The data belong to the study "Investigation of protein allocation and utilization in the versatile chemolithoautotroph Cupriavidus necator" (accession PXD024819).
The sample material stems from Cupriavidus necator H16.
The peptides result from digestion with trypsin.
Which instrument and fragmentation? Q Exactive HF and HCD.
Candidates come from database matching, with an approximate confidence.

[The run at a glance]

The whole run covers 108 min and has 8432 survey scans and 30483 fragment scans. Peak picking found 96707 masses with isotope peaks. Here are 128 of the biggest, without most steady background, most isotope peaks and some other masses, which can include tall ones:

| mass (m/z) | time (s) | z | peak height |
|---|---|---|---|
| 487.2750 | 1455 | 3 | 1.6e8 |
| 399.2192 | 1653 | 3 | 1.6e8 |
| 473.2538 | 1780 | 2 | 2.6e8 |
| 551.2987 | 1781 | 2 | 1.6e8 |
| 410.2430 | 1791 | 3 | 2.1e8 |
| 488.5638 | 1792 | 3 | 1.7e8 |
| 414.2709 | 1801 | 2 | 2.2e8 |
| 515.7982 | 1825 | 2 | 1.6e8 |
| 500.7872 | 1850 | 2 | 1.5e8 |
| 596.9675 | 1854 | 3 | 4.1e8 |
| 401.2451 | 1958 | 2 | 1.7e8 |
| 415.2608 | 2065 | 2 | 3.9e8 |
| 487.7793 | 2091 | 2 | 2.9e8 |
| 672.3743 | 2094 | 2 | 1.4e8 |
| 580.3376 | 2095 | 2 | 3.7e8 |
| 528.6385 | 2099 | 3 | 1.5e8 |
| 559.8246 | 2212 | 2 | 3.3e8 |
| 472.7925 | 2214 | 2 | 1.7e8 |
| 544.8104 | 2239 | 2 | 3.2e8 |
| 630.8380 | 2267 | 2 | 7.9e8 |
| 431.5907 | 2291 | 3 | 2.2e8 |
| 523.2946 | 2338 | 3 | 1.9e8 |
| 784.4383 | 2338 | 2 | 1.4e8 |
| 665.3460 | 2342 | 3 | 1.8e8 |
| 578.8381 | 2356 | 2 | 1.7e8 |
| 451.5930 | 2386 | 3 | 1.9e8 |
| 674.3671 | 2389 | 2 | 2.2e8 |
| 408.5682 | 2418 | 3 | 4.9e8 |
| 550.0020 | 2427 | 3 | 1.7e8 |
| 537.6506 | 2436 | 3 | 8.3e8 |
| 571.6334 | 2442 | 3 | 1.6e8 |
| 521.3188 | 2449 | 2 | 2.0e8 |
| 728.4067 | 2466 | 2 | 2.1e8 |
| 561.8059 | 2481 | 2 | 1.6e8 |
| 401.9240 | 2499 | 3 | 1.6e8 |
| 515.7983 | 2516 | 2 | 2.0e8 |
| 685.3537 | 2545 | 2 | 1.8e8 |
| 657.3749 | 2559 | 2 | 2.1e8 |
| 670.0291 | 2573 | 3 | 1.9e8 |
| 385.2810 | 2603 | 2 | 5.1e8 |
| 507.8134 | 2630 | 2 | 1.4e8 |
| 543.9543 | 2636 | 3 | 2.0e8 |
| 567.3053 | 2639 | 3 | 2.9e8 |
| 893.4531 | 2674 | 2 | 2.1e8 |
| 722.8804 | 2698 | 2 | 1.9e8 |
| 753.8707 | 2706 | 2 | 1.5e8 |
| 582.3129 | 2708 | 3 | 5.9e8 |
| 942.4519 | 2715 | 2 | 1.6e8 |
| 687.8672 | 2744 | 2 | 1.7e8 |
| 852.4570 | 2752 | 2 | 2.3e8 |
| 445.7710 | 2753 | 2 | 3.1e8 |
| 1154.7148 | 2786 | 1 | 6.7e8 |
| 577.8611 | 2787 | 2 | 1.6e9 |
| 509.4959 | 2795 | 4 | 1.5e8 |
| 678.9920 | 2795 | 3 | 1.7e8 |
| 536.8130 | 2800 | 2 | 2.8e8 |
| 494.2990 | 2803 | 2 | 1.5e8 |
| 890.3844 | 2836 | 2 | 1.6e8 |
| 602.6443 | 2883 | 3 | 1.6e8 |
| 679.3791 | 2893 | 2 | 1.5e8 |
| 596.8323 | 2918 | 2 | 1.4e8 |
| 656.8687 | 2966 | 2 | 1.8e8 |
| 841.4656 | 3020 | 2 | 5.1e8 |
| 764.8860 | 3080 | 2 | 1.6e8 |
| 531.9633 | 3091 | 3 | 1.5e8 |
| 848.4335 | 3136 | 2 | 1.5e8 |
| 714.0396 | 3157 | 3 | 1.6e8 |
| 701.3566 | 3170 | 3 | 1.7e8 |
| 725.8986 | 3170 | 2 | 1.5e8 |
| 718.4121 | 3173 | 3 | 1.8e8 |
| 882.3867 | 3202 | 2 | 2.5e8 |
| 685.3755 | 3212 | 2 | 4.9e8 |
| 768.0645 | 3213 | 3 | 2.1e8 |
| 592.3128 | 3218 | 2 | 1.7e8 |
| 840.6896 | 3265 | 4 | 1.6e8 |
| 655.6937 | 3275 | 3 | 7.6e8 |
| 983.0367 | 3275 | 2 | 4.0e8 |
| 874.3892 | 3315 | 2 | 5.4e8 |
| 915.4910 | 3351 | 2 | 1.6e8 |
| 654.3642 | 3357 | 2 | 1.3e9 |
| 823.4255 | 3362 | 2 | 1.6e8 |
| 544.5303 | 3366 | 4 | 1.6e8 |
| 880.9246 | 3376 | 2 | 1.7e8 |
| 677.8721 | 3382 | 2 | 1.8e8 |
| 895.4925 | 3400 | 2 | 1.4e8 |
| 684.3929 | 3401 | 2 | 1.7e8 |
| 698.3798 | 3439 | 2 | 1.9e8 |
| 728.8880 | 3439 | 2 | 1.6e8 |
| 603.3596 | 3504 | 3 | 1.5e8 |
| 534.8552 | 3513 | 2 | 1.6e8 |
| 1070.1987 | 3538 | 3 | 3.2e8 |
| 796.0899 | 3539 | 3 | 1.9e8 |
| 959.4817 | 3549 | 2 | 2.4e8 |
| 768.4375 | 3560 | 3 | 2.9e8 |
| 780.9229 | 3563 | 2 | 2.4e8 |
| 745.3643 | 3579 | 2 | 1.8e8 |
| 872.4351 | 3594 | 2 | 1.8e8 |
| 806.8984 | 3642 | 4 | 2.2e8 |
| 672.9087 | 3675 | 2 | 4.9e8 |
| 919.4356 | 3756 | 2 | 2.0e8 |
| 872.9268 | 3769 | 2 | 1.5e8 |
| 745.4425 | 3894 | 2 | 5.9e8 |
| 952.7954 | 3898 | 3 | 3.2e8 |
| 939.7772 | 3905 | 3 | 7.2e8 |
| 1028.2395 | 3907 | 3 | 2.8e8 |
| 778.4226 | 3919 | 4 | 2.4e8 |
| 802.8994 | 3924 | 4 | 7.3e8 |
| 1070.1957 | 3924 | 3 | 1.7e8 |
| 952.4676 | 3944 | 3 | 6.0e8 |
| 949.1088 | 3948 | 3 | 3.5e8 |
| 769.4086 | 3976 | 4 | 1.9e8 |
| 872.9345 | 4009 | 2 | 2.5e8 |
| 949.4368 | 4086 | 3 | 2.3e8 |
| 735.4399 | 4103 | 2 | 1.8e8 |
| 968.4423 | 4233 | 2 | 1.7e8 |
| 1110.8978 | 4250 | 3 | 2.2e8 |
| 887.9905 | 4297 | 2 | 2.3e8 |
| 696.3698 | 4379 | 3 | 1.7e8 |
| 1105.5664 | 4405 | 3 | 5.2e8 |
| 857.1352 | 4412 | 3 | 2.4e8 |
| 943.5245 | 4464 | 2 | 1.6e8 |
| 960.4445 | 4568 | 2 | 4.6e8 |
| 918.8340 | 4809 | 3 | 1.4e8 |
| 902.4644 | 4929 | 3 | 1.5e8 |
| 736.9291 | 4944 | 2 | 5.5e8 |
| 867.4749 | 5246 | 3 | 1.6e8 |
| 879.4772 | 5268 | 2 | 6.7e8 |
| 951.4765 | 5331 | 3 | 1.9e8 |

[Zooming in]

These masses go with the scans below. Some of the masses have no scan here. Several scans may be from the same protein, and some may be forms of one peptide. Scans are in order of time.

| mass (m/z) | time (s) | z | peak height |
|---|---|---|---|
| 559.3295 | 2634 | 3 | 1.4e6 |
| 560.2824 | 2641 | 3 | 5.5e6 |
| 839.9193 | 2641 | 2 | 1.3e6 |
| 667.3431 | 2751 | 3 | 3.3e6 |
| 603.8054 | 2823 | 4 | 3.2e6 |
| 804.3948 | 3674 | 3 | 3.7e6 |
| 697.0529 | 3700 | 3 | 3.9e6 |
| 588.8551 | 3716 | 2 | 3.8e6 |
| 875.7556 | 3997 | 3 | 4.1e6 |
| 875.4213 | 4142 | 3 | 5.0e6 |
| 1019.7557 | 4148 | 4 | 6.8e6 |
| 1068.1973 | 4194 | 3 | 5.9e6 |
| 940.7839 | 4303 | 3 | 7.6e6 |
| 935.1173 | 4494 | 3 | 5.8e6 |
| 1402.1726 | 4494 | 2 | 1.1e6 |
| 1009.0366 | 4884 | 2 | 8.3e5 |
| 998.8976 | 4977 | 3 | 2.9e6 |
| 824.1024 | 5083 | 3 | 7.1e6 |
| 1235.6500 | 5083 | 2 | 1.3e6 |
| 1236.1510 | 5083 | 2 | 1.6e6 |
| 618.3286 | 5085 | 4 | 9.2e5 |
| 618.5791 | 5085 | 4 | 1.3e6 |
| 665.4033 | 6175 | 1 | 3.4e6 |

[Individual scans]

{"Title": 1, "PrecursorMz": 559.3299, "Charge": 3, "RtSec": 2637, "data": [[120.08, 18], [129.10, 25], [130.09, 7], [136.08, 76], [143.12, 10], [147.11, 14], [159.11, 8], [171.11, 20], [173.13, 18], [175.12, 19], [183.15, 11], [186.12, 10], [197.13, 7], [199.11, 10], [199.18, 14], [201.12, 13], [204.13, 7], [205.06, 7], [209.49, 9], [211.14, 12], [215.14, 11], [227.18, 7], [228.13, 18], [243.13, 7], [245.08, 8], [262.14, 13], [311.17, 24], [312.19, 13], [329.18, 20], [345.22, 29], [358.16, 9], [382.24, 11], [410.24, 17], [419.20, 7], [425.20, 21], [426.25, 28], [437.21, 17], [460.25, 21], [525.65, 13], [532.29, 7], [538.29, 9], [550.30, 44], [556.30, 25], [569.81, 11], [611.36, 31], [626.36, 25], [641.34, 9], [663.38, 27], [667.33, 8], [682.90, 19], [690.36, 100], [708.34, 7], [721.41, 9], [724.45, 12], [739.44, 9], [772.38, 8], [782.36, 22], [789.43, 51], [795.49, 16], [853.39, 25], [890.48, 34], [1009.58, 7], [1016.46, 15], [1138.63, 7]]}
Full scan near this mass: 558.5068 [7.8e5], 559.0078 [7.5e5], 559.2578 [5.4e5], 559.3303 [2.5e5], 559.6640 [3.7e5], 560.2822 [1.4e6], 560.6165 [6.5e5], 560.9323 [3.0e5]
Interpretation: TPLIIEDVAIGKPGPR (very high)
Fragment ions:
* 171.11 = a2
* 175.12 = y1
* 199.11 = b2
* 312.19 = b3
* 426.25 = y4
* 525.65 = y15+++
* 569.81 = y11++
* 611.36 = y6
* 626.36 = y12++
* 682.90 = y13++
* 724.45 = y7
* 739.44 = y14++
* 795.49 = y8
* 1009.58 = y10
* 1138.63 = y11
Another precursor seems to contribute: EHGLIIYADEIYDK (3+), giving y1 147.11, y2 262.14, y3 425.20, b4 437.21, y4 538.29, b5 550.30, b6 663.38, y5 667.33, y6 782.36, y7 853.39, y8 1016.46

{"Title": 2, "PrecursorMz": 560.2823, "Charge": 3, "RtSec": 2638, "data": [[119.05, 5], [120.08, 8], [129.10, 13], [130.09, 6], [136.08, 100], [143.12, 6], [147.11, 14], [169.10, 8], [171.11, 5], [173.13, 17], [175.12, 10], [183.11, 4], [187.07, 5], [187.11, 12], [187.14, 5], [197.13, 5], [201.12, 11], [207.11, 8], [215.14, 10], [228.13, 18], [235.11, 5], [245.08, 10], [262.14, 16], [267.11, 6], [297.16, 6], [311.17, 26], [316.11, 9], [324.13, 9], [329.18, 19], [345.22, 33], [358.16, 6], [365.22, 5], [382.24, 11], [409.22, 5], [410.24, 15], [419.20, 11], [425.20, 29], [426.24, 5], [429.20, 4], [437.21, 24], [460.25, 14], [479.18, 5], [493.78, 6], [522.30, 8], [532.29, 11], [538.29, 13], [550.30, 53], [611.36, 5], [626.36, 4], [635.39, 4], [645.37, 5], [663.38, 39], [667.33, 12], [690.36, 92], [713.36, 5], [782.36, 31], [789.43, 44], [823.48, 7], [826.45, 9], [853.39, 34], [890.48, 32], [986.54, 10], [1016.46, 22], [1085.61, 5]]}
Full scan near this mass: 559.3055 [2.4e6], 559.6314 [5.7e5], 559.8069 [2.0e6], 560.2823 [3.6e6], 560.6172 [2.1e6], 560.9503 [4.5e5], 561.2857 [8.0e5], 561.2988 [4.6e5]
Interpretation: EHGLIIYADEIYDK (very high)
Fragment ions:
* 129.10 = y1-H2O
* 130.09 = y1-NH3
* 136.08 = immonium Y
* 143.12 = int GL-CO
* 147.11 = y1
* 171.11 = int GL
* 187.07 = int AD
* 207.11 = int YA-CO
* 235.11 = int YA
* 245.08 = int DE
* 262.14 = y2
* 267.11 = b2
* 316.11 = int ADE
* 324.13 = b3
* 358.16 = int DEI
* 409.22 = a4
* 419.20 = b4-H2O
* 425.20 = y3
* 429.20 = int ADEI
* 437.21 = b4
* 479.18 = int YADE
* 522.30 = a5
* 532.29 = b5-H2O
* 538.29 = y4
* 550.30 = b5
* 635.39 = a6
* 645.37 = b6-H2O
* 663.38 = b6
* 667.33 = y5
* 782.36 = y6
* 826.45 = b7
* 853.39 = y7
* 1016.46 = y8

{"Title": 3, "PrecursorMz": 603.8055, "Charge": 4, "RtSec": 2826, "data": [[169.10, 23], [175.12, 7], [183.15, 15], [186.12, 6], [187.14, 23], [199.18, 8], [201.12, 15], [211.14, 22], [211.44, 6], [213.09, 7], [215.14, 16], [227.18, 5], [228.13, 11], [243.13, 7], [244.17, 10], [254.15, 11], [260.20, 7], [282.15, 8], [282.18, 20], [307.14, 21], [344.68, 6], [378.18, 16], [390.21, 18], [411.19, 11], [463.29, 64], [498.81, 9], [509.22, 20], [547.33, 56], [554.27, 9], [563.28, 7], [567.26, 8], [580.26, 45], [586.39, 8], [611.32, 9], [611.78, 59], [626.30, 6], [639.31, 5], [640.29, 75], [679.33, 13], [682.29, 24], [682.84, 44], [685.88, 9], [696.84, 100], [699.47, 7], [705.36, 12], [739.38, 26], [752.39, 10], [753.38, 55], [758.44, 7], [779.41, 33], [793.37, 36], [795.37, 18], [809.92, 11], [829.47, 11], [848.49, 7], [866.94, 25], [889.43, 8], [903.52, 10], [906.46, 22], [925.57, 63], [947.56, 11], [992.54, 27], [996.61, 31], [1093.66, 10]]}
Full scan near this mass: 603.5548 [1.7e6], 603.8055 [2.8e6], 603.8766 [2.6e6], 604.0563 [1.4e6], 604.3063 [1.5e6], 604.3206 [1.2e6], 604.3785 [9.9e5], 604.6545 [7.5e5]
Interpretation: no peptide assigned
Seems to contain ions of: IPAPELGAVVIK (2+), giving b2 211.14, y2 260.20, b3 282.18, y6 586.39, y7 699.47, b9 848.49, y9 925.57, b10 947.56, y10 996.61, y11 1093.66

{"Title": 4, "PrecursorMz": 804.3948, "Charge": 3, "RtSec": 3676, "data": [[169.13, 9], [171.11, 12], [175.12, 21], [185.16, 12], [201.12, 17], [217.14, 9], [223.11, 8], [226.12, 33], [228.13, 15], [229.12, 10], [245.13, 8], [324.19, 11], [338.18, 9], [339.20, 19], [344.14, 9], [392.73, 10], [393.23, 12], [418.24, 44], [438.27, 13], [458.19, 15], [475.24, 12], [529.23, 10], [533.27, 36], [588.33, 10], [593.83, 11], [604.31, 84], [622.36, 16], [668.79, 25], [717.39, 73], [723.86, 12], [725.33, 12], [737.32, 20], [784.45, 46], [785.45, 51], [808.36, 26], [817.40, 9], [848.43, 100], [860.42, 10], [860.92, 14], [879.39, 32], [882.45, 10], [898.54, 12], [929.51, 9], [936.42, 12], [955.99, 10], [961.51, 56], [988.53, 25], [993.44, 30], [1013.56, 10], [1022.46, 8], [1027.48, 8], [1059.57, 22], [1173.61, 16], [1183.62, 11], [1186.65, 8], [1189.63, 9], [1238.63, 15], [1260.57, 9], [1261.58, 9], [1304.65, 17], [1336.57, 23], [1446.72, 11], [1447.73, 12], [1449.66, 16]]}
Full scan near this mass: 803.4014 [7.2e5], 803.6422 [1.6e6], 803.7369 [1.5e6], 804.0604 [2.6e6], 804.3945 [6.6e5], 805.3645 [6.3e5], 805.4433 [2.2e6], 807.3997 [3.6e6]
Interpretation: GGHLEDGAAAGGLDDLLMLADGSVR isolated at M+1 (very high)
Fragment ions:
* 171.11 = int GL
* 175.12 = y1
* 201.12 = int LD-CO
* 217.14 = int LM-CO
* 228.13 = int GGL
* 229.12 = int LD
* 245.13 = int LM
* 344.14 = int LDD
* 418.24 = y4
* 533.27 = y5
* 604.31 = y6
* 668.79 = b15++
* 717.39 = y7
* 725.33 = b16++
* 737.32 = b8
* 808.36 = b9
* 848.43 = y8
* 879.39 = b10
* 936.42 = b11
* 961.51 = y9
* 993.44 = b12
* 1189.63 = y11
* 1304.65 = y12
* 1336.57 = b15
* 1449.66 = b16

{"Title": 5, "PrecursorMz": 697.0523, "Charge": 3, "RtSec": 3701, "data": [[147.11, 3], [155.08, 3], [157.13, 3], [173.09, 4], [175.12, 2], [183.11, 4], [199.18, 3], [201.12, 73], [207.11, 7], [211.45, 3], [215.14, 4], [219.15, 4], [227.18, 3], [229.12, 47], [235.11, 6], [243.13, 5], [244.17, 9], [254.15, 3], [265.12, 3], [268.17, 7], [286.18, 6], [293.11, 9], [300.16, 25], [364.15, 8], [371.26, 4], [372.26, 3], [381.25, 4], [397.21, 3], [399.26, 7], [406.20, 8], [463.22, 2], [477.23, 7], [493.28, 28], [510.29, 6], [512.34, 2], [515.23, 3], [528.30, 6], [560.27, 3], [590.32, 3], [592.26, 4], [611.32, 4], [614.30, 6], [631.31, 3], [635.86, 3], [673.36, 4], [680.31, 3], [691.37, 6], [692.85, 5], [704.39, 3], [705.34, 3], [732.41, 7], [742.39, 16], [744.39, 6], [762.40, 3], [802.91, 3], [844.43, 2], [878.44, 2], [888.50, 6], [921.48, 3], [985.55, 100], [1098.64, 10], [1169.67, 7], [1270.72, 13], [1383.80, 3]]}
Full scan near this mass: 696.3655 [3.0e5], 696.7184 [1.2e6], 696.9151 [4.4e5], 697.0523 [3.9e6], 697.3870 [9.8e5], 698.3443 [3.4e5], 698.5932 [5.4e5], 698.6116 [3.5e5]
Interpretation: DLAYELITAIPGVTC(+57.02)VKPK isolated at M+1 (very high)
Fragment ions:
* 147.11 = y1
* 155.08 = int PG
* 173.09 = int TA
* 199.18 = int LI-CO
* 201.12 = a2
* 207.11 = int AY-CO
* 215.14 = int IT
* 227.18 = int LI
* 229.12 = b2
* 235.11 = int AY
* 243.13 = int EL
* 244.17 = y2
* 254.15 = int PGV
* 265.12 = int YE-CO
* 268.17 = int IPG
* 286.18 = int ITA
* 293.11 = int YE
* 300.16 = b3
* 364.15 = int AYE
* 372.26 = y3
* 399.26 = int LITA
* 406.20 = int YEL
* 463.22 = b4
* 477.23 = int LAYE
* 493.28 = y9++
* 515.23 = int PGVTC(+57.02)
* 592.26 = b5
* 614.30 = int PGVTC(+57.02)V
* 635.86 = y12++
* 705.34 = b6
* 732.41 = y6
* 888.50 = y8
* 985.55 = y9
* 1098.64 = y10
* 1169.67 = y11
* 1270.72 = y12
* 1383.80 = y13

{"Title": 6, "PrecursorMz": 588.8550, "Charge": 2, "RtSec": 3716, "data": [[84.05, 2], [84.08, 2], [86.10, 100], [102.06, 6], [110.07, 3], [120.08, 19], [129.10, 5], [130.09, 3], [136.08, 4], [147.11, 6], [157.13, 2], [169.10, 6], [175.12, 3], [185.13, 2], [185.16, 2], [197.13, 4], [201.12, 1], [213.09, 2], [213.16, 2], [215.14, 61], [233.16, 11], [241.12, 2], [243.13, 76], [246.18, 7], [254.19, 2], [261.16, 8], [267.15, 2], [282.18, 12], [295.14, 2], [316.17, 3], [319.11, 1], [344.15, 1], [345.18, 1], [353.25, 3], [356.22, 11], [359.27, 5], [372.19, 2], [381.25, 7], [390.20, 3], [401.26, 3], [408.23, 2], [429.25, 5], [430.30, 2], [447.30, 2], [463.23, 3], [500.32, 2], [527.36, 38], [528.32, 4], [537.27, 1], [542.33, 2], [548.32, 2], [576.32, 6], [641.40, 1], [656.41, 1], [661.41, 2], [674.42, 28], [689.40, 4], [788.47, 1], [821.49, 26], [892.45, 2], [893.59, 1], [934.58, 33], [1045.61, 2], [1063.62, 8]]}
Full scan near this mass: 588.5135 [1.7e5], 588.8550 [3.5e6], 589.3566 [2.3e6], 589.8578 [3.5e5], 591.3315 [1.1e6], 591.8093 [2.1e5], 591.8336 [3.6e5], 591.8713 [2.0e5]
Interpretation: IELFFPAIVK (very high)
Fragment ions:
* 84.05 = immonium E-H2O
* 84.08 = immonium K-NH3
* 86.10 = immonium L/I
* 102.06 = immonium E
* 120.08 = immonium F
* 129.10 = y1-H2O
* 130.09 = y1-NH3
* 147.11 = y1
* 157.13 = int AI-CO
* 169.10 = int PA
* 185.13 = int AI
* 185.16 = int IV-CO
* 213.16 = int IV
* 215.14 = a2
* 233.16 = int LF-CO
* 243.13 = b2
* 246.18 = y2
* 261.16 = int LF
* 267.15 = int FF-CO
* 282.18 = int PAI
* 295.14 = int FF
* 316.17 = int FPA
* 356.22 = b3
* 359.27 = y3
* 372.19 = int ELF-H2O
* 381.25 = int PAIV
* 390.20 = int ELF
* 408.23 = int LFF
* 429.25 = int FPAI
* 430.30 = y4
* 463.23 = int FFPA
* 527.36 = y5
* 537.27 = int ELFF
* 674.42 = y6
* 821.49 = y7
* 934.58 = y8
* 1045.61 = y9-H2O
* 1063.62 = y9

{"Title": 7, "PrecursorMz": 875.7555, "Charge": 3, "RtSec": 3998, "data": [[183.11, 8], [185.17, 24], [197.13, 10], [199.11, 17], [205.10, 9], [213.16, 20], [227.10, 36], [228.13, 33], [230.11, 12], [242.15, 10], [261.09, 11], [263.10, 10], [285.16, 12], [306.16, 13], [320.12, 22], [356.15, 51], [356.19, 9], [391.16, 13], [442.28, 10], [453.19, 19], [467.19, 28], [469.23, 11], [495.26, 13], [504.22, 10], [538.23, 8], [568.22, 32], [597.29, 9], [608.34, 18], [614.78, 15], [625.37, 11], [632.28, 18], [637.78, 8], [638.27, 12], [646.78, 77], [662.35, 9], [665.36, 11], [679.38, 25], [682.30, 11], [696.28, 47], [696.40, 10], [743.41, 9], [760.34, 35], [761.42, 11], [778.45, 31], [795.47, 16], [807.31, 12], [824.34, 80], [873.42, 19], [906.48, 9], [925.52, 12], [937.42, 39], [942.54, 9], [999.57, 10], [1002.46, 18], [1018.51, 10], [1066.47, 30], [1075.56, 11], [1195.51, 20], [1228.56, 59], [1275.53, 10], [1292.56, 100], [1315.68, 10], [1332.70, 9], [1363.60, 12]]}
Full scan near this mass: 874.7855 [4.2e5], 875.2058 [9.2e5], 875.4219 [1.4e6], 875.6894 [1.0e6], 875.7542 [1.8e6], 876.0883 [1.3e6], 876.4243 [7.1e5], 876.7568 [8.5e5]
Interpretation: LNIGNLAVFGFDAPEEIQQDM(+15.99)MR isolated at M+1 (high); alternatively LNIGNLAVFGFDAPEEIQQDMM(+15.99)R isolated at M+1 (very low)
The doubt is over which residue is modified.
Fragment ions (best match):
* 205.10 = int FG
* 227.10 = y3++
* 228.13 = b2
* 242.15 = int IQ
* 263.10 = int FD
* 285.16 = int NIG
* 306.16 = y2
* 320.12 = int GFD
* 356.15 = int PEE
* 356.19 = int GNLA
* 391.16 = int GFDA
* 453.19 = y3
* 467.19 = int FGFD
* 469.23 = int PEEI
* 495.26 = b5-NH3
* 504.22 = y4-CH4SO
* 568.22 = y4
* 597.29 = int PEEIQ
* 608.34 = b6-NH3
* 614.78 = y10-CH4SO++
* 625.37 = b6
* 632.28 = y5-CH4SO
* 637.78 = y10-H2O++
* 638.27 = y10-NH3++
* 646.78 = y10++
* 679.38 = b7-NH3
* 682.30 = y11++
* 696.28 = y5
* 696.40 = b7
* 760.34 = y6-CH4SO
* 778.45 = b8-NH3
* 795.47 = b8
* 807.31 = y6-NH3
* 824.34 = y6
* 873.42 = y7-CH4SO
* 925.52 = b9-NH3
* 937.42 = y7
* 942.54 = b9
* 999.57 = b10
* 1002.46 = y8-CH4SO
* 1066.47 = y8
* 1195.51 = y9
* 1228.56 = y10-CH4SO
* 1275.53 = y10-NH3
* 1292.56 = y10
* 1315.68 = b13-NH3
* 1332.70 = b13
* 1363.60 = y11

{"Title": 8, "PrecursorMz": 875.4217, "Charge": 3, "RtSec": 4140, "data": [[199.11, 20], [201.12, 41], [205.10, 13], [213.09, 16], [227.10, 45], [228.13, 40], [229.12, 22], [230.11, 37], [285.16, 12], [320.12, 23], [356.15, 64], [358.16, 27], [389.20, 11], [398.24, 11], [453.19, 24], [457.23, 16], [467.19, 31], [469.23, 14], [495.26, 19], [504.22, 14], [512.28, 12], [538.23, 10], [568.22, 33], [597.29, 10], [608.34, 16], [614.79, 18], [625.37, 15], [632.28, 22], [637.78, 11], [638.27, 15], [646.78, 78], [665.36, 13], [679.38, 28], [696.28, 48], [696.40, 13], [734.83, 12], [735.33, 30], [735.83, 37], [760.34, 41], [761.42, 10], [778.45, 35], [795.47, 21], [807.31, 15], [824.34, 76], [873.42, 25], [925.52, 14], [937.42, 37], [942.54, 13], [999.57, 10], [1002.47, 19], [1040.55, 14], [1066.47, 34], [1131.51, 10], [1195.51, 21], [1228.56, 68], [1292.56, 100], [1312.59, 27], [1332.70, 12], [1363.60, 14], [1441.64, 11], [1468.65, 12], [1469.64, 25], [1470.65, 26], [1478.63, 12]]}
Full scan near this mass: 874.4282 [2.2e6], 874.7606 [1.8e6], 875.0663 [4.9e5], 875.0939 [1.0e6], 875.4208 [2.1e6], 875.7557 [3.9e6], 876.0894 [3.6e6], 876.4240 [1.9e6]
Interpretation: LNIGNLAVFGFDAPEEIQQDM(+15.99)MR (low); alternatively LNIGNLAVFGFDAPEEIQQDMM(+15.99)R (low)
The doubt is over which residue is modified.
Fragment ions (best match):
* 205.10 = int FG
* 227.10 = y3++
* 228.13 = b2
* 285.16 = int NIG
* 320.12 = int GFD
* 356.15 = int PEE
* 389.20 = y3-CH4SO
* 398.24 = b4
* 453.19 = y3
* 467.19 = int FGFD
* 469.23 = int PEEI
* 495.26 = b5-NH3
* 504.22 = y4-CH4SO
* 512.28 = b5
* 568.22 = y4
* 597.29 = int PEEIQ
* 608.34 = b6-NH3
* 614.79 = y10-CH4SO++
* 625.37 = b6
* 632.28 = y5-CH4SO
* 637.78 = y10-H2O++
* 638.27 = y10-NH3++
* 646.78 = y10++
* 679.38 = b7-NH3
* 696.28 = y5
* 696.40 = b7
* 760.34 = y6-CH4SO
* 778.45 = b8-NH3
* 795.47 = b8
* 807.31 = y6-NH3
* 824.34 = y6
* 873.42 = y7-CH4SO
* 925.52 = b9-NH3
* 937.42 = y7
* 942.54 = b9
* 999.57 = b10
* 1002.47 = y8-CH4SO
* 1066.47 = y8
* 1131.51 = y9-CH4SO
* 1195.51 = y9
* 1228.56 = y10-CH4SO
* 1292.56 = y10
* 1332.70 = b13
* 1363.60 = y11
* 1478.63 = y12

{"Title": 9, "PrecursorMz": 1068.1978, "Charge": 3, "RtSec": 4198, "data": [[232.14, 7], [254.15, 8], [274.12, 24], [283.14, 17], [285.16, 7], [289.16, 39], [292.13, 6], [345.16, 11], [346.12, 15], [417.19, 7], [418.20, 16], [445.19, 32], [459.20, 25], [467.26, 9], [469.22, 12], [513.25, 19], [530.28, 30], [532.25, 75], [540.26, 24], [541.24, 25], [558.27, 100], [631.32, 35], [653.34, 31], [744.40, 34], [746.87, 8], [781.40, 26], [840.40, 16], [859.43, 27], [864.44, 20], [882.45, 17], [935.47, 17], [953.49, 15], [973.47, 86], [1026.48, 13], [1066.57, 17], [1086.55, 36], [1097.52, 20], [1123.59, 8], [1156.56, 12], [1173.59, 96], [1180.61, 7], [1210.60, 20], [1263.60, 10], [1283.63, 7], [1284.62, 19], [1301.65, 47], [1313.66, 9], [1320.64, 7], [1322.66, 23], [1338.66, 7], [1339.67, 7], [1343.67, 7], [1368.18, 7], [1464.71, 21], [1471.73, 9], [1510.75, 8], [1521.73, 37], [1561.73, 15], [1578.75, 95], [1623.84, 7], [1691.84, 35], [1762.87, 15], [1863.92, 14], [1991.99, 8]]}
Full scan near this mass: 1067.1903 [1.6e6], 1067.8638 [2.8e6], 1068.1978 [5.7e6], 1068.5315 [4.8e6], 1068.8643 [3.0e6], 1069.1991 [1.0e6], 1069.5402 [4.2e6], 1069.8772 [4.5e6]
Interpretation: LC(+57.02)ANVPGQWAIQTALGGYQSINDLVNEGGR isolated at M+1 (very high)
Fragment ions:
* 232.14 = y2
* 254.15 = int VPG
* 274.12 = b2
* 283.14 = int PGQ
* 285.16 = int ANV
* 289.16 = y3
* 292.13 = int YQ
* 345.16 = b3
* 346.12 = int C(+57.02)AN
* 418.20 = y4
* 445.19 = int C(+57.02)ANV
* 459.20 = b4
* 469.22 = int PGQW
* 530.28 = a5
* 532.25 = y5
* 540.26 = b5-H2O
* 541.24 = b5-NH3
* 558.27 = b5
* 631.32 = y6
* 653.34 = int PGQWAI
* 744.40 = y7
* 840.40 = b8
* 859.43 = y8
* 973.47 = y9
* 1026.48 = b9
* 1086.55 = y10
* 1097.52 = b10
* 1156.56 = y11-NH3
* 1173.59 = y11
* 1210.60 = b11
* 1283.63 = y12-H2O
* 1284.62 = y12-NH3
* 1301.65 = y12
* 1313.66 = y25-H2O++
* 1322.66 = y25++
* 1338.66 = b12
* 1339.67 = b12 isotope
* 1464.71 = y13
* 1510.75 = b14
* 1521.73 = y14
* 1561.73 = y15-NH3
* 1578.75 = y15
* 1623.84 = b15
* 1691.84 = y16
* 1762.87 = y17
* 1863.92 = y18
* 1991.99 = y19

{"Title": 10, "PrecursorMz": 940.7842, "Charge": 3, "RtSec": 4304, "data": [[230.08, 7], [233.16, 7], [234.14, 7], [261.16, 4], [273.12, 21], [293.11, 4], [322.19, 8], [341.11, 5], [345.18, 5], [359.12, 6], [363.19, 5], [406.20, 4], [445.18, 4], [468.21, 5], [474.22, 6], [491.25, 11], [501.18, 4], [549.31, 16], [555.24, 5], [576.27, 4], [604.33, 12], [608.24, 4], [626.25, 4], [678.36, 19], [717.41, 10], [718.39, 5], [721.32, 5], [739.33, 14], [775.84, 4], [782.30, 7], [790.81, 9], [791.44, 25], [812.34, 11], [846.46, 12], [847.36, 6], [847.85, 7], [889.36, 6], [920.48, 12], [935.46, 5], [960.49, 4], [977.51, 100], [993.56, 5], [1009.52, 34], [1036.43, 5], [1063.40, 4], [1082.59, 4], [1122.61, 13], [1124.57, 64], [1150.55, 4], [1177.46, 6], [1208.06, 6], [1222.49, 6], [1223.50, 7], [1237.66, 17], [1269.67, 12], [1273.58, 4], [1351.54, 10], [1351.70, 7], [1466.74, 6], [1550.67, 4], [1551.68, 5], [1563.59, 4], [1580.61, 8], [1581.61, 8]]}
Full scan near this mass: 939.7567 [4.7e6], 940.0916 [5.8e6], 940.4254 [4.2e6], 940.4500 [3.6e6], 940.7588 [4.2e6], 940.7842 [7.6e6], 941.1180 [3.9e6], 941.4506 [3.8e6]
Interpretation: LDLSM(+15.99)YPVQDDQEFIYELLQESK isolated at M+1 (very high)
Fragment ions:
* 234.14 = y2
* 345.18 = y3-H2O
* 359.12 = int QDD
* 363.19 = y3
* 406.20 = int IYE
* 474.22 = y4-NH3
* 491.25 = y4
* 555.24 = int PVQDD
* 576.27 = b5
* 604.33 = y5
* 717.41 = y6
* 721.32 = b6-H2O
* 739.33 = b6
* 846.46 = y7
* 935.46 = b8
* 1009.52 = y8
* 1122.61 = y9
* 1269.67 = y10
* 1550.67 = b13
* 1551.68 = b13 isotope

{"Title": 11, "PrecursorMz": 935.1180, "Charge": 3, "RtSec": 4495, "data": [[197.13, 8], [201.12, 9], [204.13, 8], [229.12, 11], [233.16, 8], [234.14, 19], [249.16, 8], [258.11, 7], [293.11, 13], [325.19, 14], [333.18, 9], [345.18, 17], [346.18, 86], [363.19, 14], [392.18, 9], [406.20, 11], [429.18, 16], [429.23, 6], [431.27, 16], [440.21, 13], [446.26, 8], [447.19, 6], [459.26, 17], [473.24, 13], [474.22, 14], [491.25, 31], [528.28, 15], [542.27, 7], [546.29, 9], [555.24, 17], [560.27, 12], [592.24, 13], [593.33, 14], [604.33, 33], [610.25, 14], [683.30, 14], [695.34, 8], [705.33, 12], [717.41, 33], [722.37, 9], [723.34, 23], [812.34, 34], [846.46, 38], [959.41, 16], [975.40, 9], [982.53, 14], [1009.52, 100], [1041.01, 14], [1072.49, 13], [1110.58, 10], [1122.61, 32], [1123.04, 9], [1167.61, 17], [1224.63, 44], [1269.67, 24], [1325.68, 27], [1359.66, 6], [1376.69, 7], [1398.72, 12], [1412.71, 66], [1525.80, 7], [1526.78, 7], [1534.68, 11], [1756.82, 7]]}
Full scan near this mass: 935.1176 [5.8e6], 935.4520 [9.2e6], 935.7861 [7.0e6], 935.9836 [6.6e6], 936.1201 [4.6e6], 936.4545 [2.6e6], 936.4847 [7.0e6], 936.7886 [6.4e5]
Interpretation: LDLSMYPVQDDQEFIYELLQESK (very high)
Fragment ions:
* 197.13 = int PV
* 201.12 = a2
* 229.12 = b2
* 234.14 = y2
* 258.11 = int QE
* 293.11 = int YE
* 325.19 = int PVQ
* 345.18 = y3-H2O
* 363.19 = y3
* 406.20 = int IYE
* 429.23 = b4
* 440.21 = int PVQD
* 447.19 = int DLSM
* 473.24 = y4-H2O
* 474.22 = y4-NH3
* 491.25 = y4
* 542.27 = b5-H2O
* 555.24 = int PVQDD
* 560.27 = b5
* 604.33 = y5
* 683.30 = int PVQDDQ
* 695.34 = a6
* 705.33 = b6-H2O
* 717.41 = y6
* 723.34 = b6
* 846.46 = y7
* 1009.52 = y8
* 1041.01 = y17++
* 1122.61 = y9
* 1269.67 = y10
* 1398.72 = y11
* 1526.78 = y12
* 1534.68 = b13
* 1756.82 = y14

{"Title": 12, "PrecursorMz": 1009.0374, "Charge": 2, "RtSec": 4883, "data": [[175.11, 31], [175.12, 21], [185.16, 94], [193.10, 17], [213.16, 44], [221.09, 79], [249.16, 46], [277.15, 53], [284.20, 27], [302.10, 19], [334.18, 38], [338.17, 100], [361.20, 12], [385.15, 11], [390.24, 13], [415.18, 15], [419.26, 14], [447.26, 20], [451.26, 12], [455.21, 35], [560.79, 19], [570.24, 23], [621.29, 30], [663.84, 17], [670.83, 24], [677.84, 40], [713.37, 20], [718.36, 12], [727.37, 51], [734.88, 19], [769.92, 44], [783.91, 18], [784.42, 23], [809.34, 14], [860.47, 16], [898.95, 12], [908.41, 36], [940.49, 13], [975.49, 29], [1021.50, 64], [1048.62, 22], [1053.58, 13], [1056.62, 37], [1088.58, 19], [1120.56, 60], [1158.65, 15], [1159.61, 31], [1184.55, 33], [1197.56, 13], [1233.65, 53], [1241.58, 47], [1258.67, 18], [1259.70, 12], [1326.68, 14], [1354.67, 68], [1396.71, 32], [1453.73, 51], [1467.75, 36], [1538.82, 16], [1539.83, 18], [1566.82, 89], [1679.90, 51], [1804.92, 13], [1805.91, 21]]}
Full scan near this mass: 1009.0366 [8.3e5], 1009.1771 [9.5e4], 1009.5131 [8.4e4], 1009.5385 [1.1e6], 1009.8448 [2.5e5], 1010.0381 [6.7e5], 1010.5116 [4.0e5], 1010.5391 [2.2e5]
Interpretation: no peptide assigned

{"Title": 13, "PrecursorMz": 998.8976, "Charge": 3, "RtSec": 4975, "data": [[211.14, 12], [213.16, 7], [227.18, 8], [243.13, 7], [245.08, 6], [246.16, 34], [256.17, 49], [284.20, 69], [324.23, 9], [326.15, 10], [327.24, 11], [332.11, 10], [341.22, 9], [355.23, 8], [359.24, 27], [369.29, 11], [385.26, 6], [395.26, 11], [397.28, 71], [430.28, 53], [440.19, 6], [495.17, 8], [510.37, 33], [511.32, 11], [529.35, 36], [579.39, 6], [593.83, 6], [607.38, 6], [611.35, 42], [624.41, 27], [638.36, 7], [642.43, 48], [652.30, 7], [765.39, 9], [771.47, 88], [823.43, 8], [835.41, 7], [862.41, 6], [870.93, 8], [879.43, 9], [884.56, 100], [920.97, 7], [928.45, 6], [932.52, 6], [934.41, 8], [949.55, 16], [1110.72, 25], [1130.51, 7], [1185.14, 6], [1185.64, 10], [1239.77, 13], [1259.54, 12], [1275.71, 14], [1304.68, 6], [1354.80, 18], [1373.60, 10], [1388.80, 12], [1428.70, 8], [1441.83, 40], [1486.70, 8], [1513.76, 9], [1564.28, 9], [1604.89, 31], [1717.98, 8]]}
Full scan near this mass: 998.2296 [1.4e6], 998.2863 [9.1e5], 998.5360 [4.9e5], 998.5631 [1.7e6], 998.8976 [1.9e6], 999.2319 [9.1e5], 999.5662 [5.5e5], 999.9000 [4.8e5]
Interpretation: AIVIINPNNPTGALYSDELLLEIVAIAR isolated at M+2 (very high)
Fragment ions:
* 213.16 = int IV
* 227.18 = int II
* 243.13 = int EL
* 245.08 = int DE
* 246.16 = y2
* 256.17 = int AIA
* 284.20 = b3
* 326.15 = int NPN
* 332.11 = int SDE
* 341.22 = int IIN
* 355.23 = int VAIA
* 359.24 = y3
* 369.29 = a4
* 397.28 = b4
* 430.28 = y4
* 440.19 = int NPNN
* 495.17 = int YSDE
* 510.37 = b5
* 529.35 = y5
* 607.38 = b6-NH3
* 624.41 = b6
* 642.43 = y6
* 771.47 = y7
* 884.56 = y8
* 932.52 = b9-NH3
* 949.55 = b9
* 1110.72 = y10
* 1185.14 = y22++
* 1185.64 = y22++ isotope
* 1239.77 = y11
* 1275.71 = b13
* 1354.80 = y12
* 1388.80 = b14
* 1441.83 = y13
* 1604.89 = y14
* 1717.98 = y15

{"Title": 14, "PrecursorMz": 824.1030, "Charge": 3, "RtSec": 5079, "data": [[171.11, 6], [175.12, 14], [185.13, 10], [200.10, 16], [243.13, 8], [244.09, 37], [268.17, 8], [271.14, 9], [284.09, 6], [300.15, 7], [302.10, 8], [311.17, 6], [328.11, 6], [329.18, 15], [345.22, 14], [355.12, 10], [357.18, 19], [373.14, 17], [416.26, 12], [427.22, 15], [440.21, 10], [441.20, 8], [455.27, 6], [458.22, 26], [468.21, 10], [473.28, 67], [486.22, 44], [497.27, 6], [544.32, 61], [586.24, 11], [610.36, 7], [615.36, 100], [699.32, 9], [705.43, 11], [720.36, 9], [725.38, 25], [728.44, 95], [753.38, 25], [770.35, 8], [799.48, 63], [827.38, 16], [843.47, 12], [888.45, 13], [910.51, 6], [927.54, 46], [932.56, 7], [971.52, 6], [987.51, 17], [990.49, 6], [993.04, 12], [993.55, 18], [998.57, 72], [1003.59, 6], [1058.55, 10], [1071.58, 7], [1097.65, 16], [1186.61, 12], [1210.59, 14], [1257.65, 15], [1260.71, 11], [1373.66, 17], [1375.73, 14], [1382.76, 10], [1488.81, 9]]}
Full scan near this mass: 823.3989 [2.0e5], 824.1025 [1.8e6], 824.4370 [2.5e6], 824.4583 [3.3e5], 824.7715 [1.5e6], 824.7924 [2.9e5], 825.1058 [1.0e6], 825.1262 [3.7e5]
Interpretation: GDALEPAVGTALDYVAQAIAAGAGLR (very high)
Fragment ions:
* 171.11 = int AV
* 175.12 = y1
* 185.13 = int AL
* 200.10 = int AQ
* 243.13 = int LE
* 244.09 = b3
* 268.17 = int PAV
* 271.14 = int AQA
* 300.15 = int DAL
* 329.18 = a4
* 345.22 = y3
* 357.18 = b4
* 416.26 = y4
* 458.22 = a5
* 468.21 = b5-H2O
* 473.28 = y5
* 486.22 = b5
* 497.27 = int PAVGTA
* 544.32 = y6
* 615.36 = y7
* 725.38 = a8
* 728.44 = y8
* 753.38 = b8
* 799.48 = y9
* 910.51 = y10-NH3
* 927.54 = y10
* 993.04 = y21++
* 993.55 = y21++ isotope
* 998.57 = y11
* 1097.65 = y12
* 1210.59 = b13
* 1260.71 = y13
* 1373.66 = b14
* 1375.73 = y14
* 1488.81 = y15

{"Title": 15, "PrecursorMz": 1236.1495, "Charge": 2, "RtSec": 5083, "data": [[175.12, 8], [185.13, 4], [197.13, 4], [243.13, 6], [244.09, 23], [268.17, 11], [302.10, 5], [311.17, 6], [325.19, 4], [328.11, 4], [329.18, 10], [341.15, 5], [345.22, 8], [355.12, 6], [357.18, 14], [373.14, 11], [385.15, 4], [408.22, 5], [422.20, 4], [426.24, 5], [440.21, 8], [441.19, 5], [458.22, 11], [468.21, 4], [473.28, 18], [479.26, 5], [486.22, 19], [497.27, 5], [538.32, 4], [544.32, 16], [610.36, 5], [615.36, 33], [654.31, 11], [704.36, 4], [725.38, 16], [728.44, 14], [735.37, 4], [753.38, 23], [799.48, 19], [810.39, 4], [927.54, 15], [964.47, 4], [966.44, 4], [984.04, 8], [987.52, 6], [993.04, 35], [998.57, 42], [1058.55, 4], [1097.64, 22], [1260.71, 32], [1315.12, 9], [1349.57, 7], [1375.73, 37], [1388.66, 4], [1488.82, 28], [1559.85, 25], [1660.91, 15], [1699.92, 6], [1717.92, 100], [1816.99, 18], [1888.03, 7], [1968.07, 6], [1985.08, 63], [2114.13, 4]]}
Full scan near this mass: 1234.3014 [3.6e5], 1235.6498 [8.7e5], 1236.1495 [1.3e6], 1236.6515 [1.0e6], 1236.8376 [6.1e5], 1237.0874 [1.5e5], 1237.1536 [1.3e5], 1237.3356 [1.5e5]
Interpretation: GDALEPAVGTALDYVAQAIAAGAGLR isolated at M+1 (very high)
Fragment ions:
* 175.12 = y1
* 185.13 = int AL
* 243.13 = int LE
* 244.09 = b3
* 268.17 = int PAV
* 325.19 = int PAVG
* 329.18 = a4
* 345.22 = y3
* 357.18 = b4
* 426.24 = int PAVGT
* 458.22 = a5
* 468.21 = b5-H2O
* 473.28 = y5
* 486.22 = b5
* 497.27 = int PAVGTA
* 544.32 = y6
* 615.36 = y7
* 654.31 = b7
* 725.38 = a8
* 728.44 = y8
* 735.37 = b8-H2O
* 753.38 = b8
* 799.48 = y9
* 810.39 = b9
* 927.54 = y10
* 964.47 = b11-H2O
* 984.04 = y21-H2O++
* 993.04 = y21++
* 998.57 = y11
* 1097.64 = y12
* 1260.71 = y13
* 1375.73 = y14
* 1488.82 = y15
* 1559.85 = y16
* 1660.91 = y17
* 1699.92 = y18-H2O
* 1717.92 = y18
* 1816.99 = y19
* 1888.03 = y20
* 1985.08 = y21
* 2114.13 = y22

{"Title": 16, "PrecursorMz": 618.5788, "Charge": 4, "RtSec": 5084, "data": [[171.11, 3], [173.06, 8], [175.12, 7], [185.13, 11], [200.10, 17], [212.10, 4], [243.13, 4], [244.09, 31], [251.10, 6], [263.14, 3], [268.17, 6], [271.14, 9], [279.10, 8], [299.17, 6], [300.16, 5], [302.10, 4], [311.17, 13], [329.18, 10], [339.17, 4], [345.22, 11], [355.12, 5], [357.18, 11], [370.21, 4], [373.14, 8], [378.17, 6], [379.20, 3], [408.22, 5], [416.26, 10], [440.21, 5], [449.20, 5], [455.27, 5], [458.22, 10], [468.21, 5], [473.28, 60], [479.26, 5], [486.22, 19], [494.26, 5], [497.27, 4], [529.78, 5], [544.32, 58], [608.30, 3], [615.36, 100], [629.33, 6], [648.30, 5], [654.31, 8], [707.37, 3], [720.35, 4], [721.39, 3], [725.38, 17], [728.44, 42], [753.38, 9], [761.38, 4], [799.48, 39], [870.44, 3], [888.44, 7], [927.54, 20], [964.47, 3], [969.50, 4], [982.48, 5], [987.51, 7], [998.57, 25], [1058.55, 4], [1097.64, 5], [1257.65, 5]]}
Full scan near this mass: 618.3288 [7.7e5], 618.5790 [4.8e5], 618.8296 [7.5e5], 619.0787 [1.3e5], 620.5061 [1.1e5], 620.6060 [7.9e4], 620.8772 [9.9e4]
Interpretation: GDALEPAVGTALDYVAQAIAAGAGLR isolated at M+1 (very high)
Fragment ions:
* 171.11 = int AV
* 173.06 = b2
* 175.12 = y1
* 185.13 = int AL
* 200.10 = int AQ
* 243.13 = int LE
* 244.09 = b3
* 251.10 = int DY-CO
* 263.14 = int YV
* 268.17 = int PAV
* 271.14 = int AQA
* 279.10 = int DY
* 299.17 = int VAQ
* 300.16 = int DAL
* 329.18 = a4
* 339.17 = b4-H2O
* 345.22 = y3
* 357.18 = b4
* 370.21 = int VAQA
* 378.17 = int DYV
* 416.26 = y4
* 449.20 = int DYVA
* 458.22 = a5
* 468.21 = b5-H2O
* 473.28 = y5
* 486.22 = b5
* 497.27 = int PAVGTA
* 544.32 = y6
* 615.36 = y7
* 654.31 = b7
* 725.38 = a8
* 728.44 = y8
* 753.38 = b8
* 799.48 = y9
* 927.54 = y10
* 964.47 = b11-H2O
* 982.48 = b11
* 998.57 = y11
* 1097.64 = y12

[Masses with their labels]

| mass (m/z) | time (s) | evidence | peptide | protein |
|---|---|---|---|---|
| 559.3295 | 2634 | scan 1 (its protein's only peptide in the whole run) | TPLIIEDVAIGKPGPR | Putative alcohol dehydrogenase class III (Q0JYC2) (rests on one peptide) |
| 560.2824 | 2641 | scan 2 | EHGLIIYADEIYDK | alanine transaminase (Q0K9F7) |
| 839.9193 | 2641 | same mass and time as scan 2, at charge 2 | EHGLIIYADEIYDK | alanine transaminase (Q0K9F7) |
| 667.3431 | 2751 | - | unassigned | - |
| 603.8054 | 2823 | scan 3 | unassigned | - |
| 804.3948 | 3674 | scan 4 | GGHLEDGAAAGGLDDLLMLADGSVR isolated at M+1 | thiD |
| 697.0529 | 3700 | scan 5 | DLAYELITAIPGVTC(+57.02)VKPK isolated at M+1 | alanine transaminase (Q0K9F7) |
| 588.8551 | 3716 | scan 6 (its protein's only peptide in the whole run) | IELFFPAIVK | nrdR (rests on one peptide) |
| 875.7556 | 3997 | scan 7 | LNIGNLAVFGFDAPEEIQQDM(+15.99)MR isolated at M+1 (site uncertain) | alanine transaminase (Q0K9F7) |
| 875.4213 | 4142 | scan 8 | LNIGNLAVFGFDAPEEIQQDM(+15.99)MR (site uncertain) | alanine transaminase (Q0K9F7) |
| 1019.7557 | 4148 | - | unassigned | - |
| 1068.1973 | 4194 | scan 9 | LC(+57.02)ANVPGQWAIQTALGGYQSINDLVNEGGR isolated at M+1 | alanine transaminase (Q0K9F7) |
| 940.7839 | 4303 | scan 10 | LDLSM(+15.99)YPVQDDQEFIYELLQESK isolated at M+1 | alanine transaminase (Q0K9F7) |
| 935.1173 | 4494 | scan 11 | LDLSMYPVQDDQEFIYELLQESK | alanine transaminase (Q0K9F7) |
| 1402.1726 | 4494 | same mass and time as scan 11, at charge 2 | LDLSMYPVQDDQEFIYELLQESK | alanine transaminase (Q0K9F7) |
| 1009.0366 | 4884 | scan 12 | unassigned | - |
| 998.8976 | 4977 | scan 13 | AIVIINPNNPTGALYSDELLLEIVAIAR isolated at M+2 | alanine transaminase (Q0K9F7) |
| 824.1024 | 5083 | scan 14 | GDALEPAVGTALDYVAQAIAAGAGLR | thiD |
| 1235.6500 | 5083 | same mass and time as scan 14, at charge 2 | GDALEPAVGTALDYVAQAIAAGAGLR | thiD |
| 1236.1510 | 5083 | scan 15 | GDALEPAVGTALDYVAQAIAAGAGLR isolated at M+1 | thiD |
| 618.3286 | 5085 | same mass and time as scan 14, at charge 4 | GDALEPAVGTALDYVAQAIAAGAGLR | thiD |
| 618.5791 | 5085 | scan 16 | GDALEPAVGTALDYVAQAIAAGAGLR isolated at M+1 | thiD |
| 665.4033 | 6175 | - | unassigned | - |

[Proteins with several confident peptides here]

- Scans 2, 5, 7, 8, 9, 10, 11 and 13: 6 peptides of alanine transaminase (H16_A2267, Q0K9F7). These scans cover residues 38-60, 171-212, 276-305, 311-329 and 338-360 of its 411 residues.
- Scans 4, 14, 15 and 16: 2 peptides of hydroxymethylpyrimidine kinase (thiD, Q0KF26). These scans cover residues 193-217 and 247-272 of its 290 residues.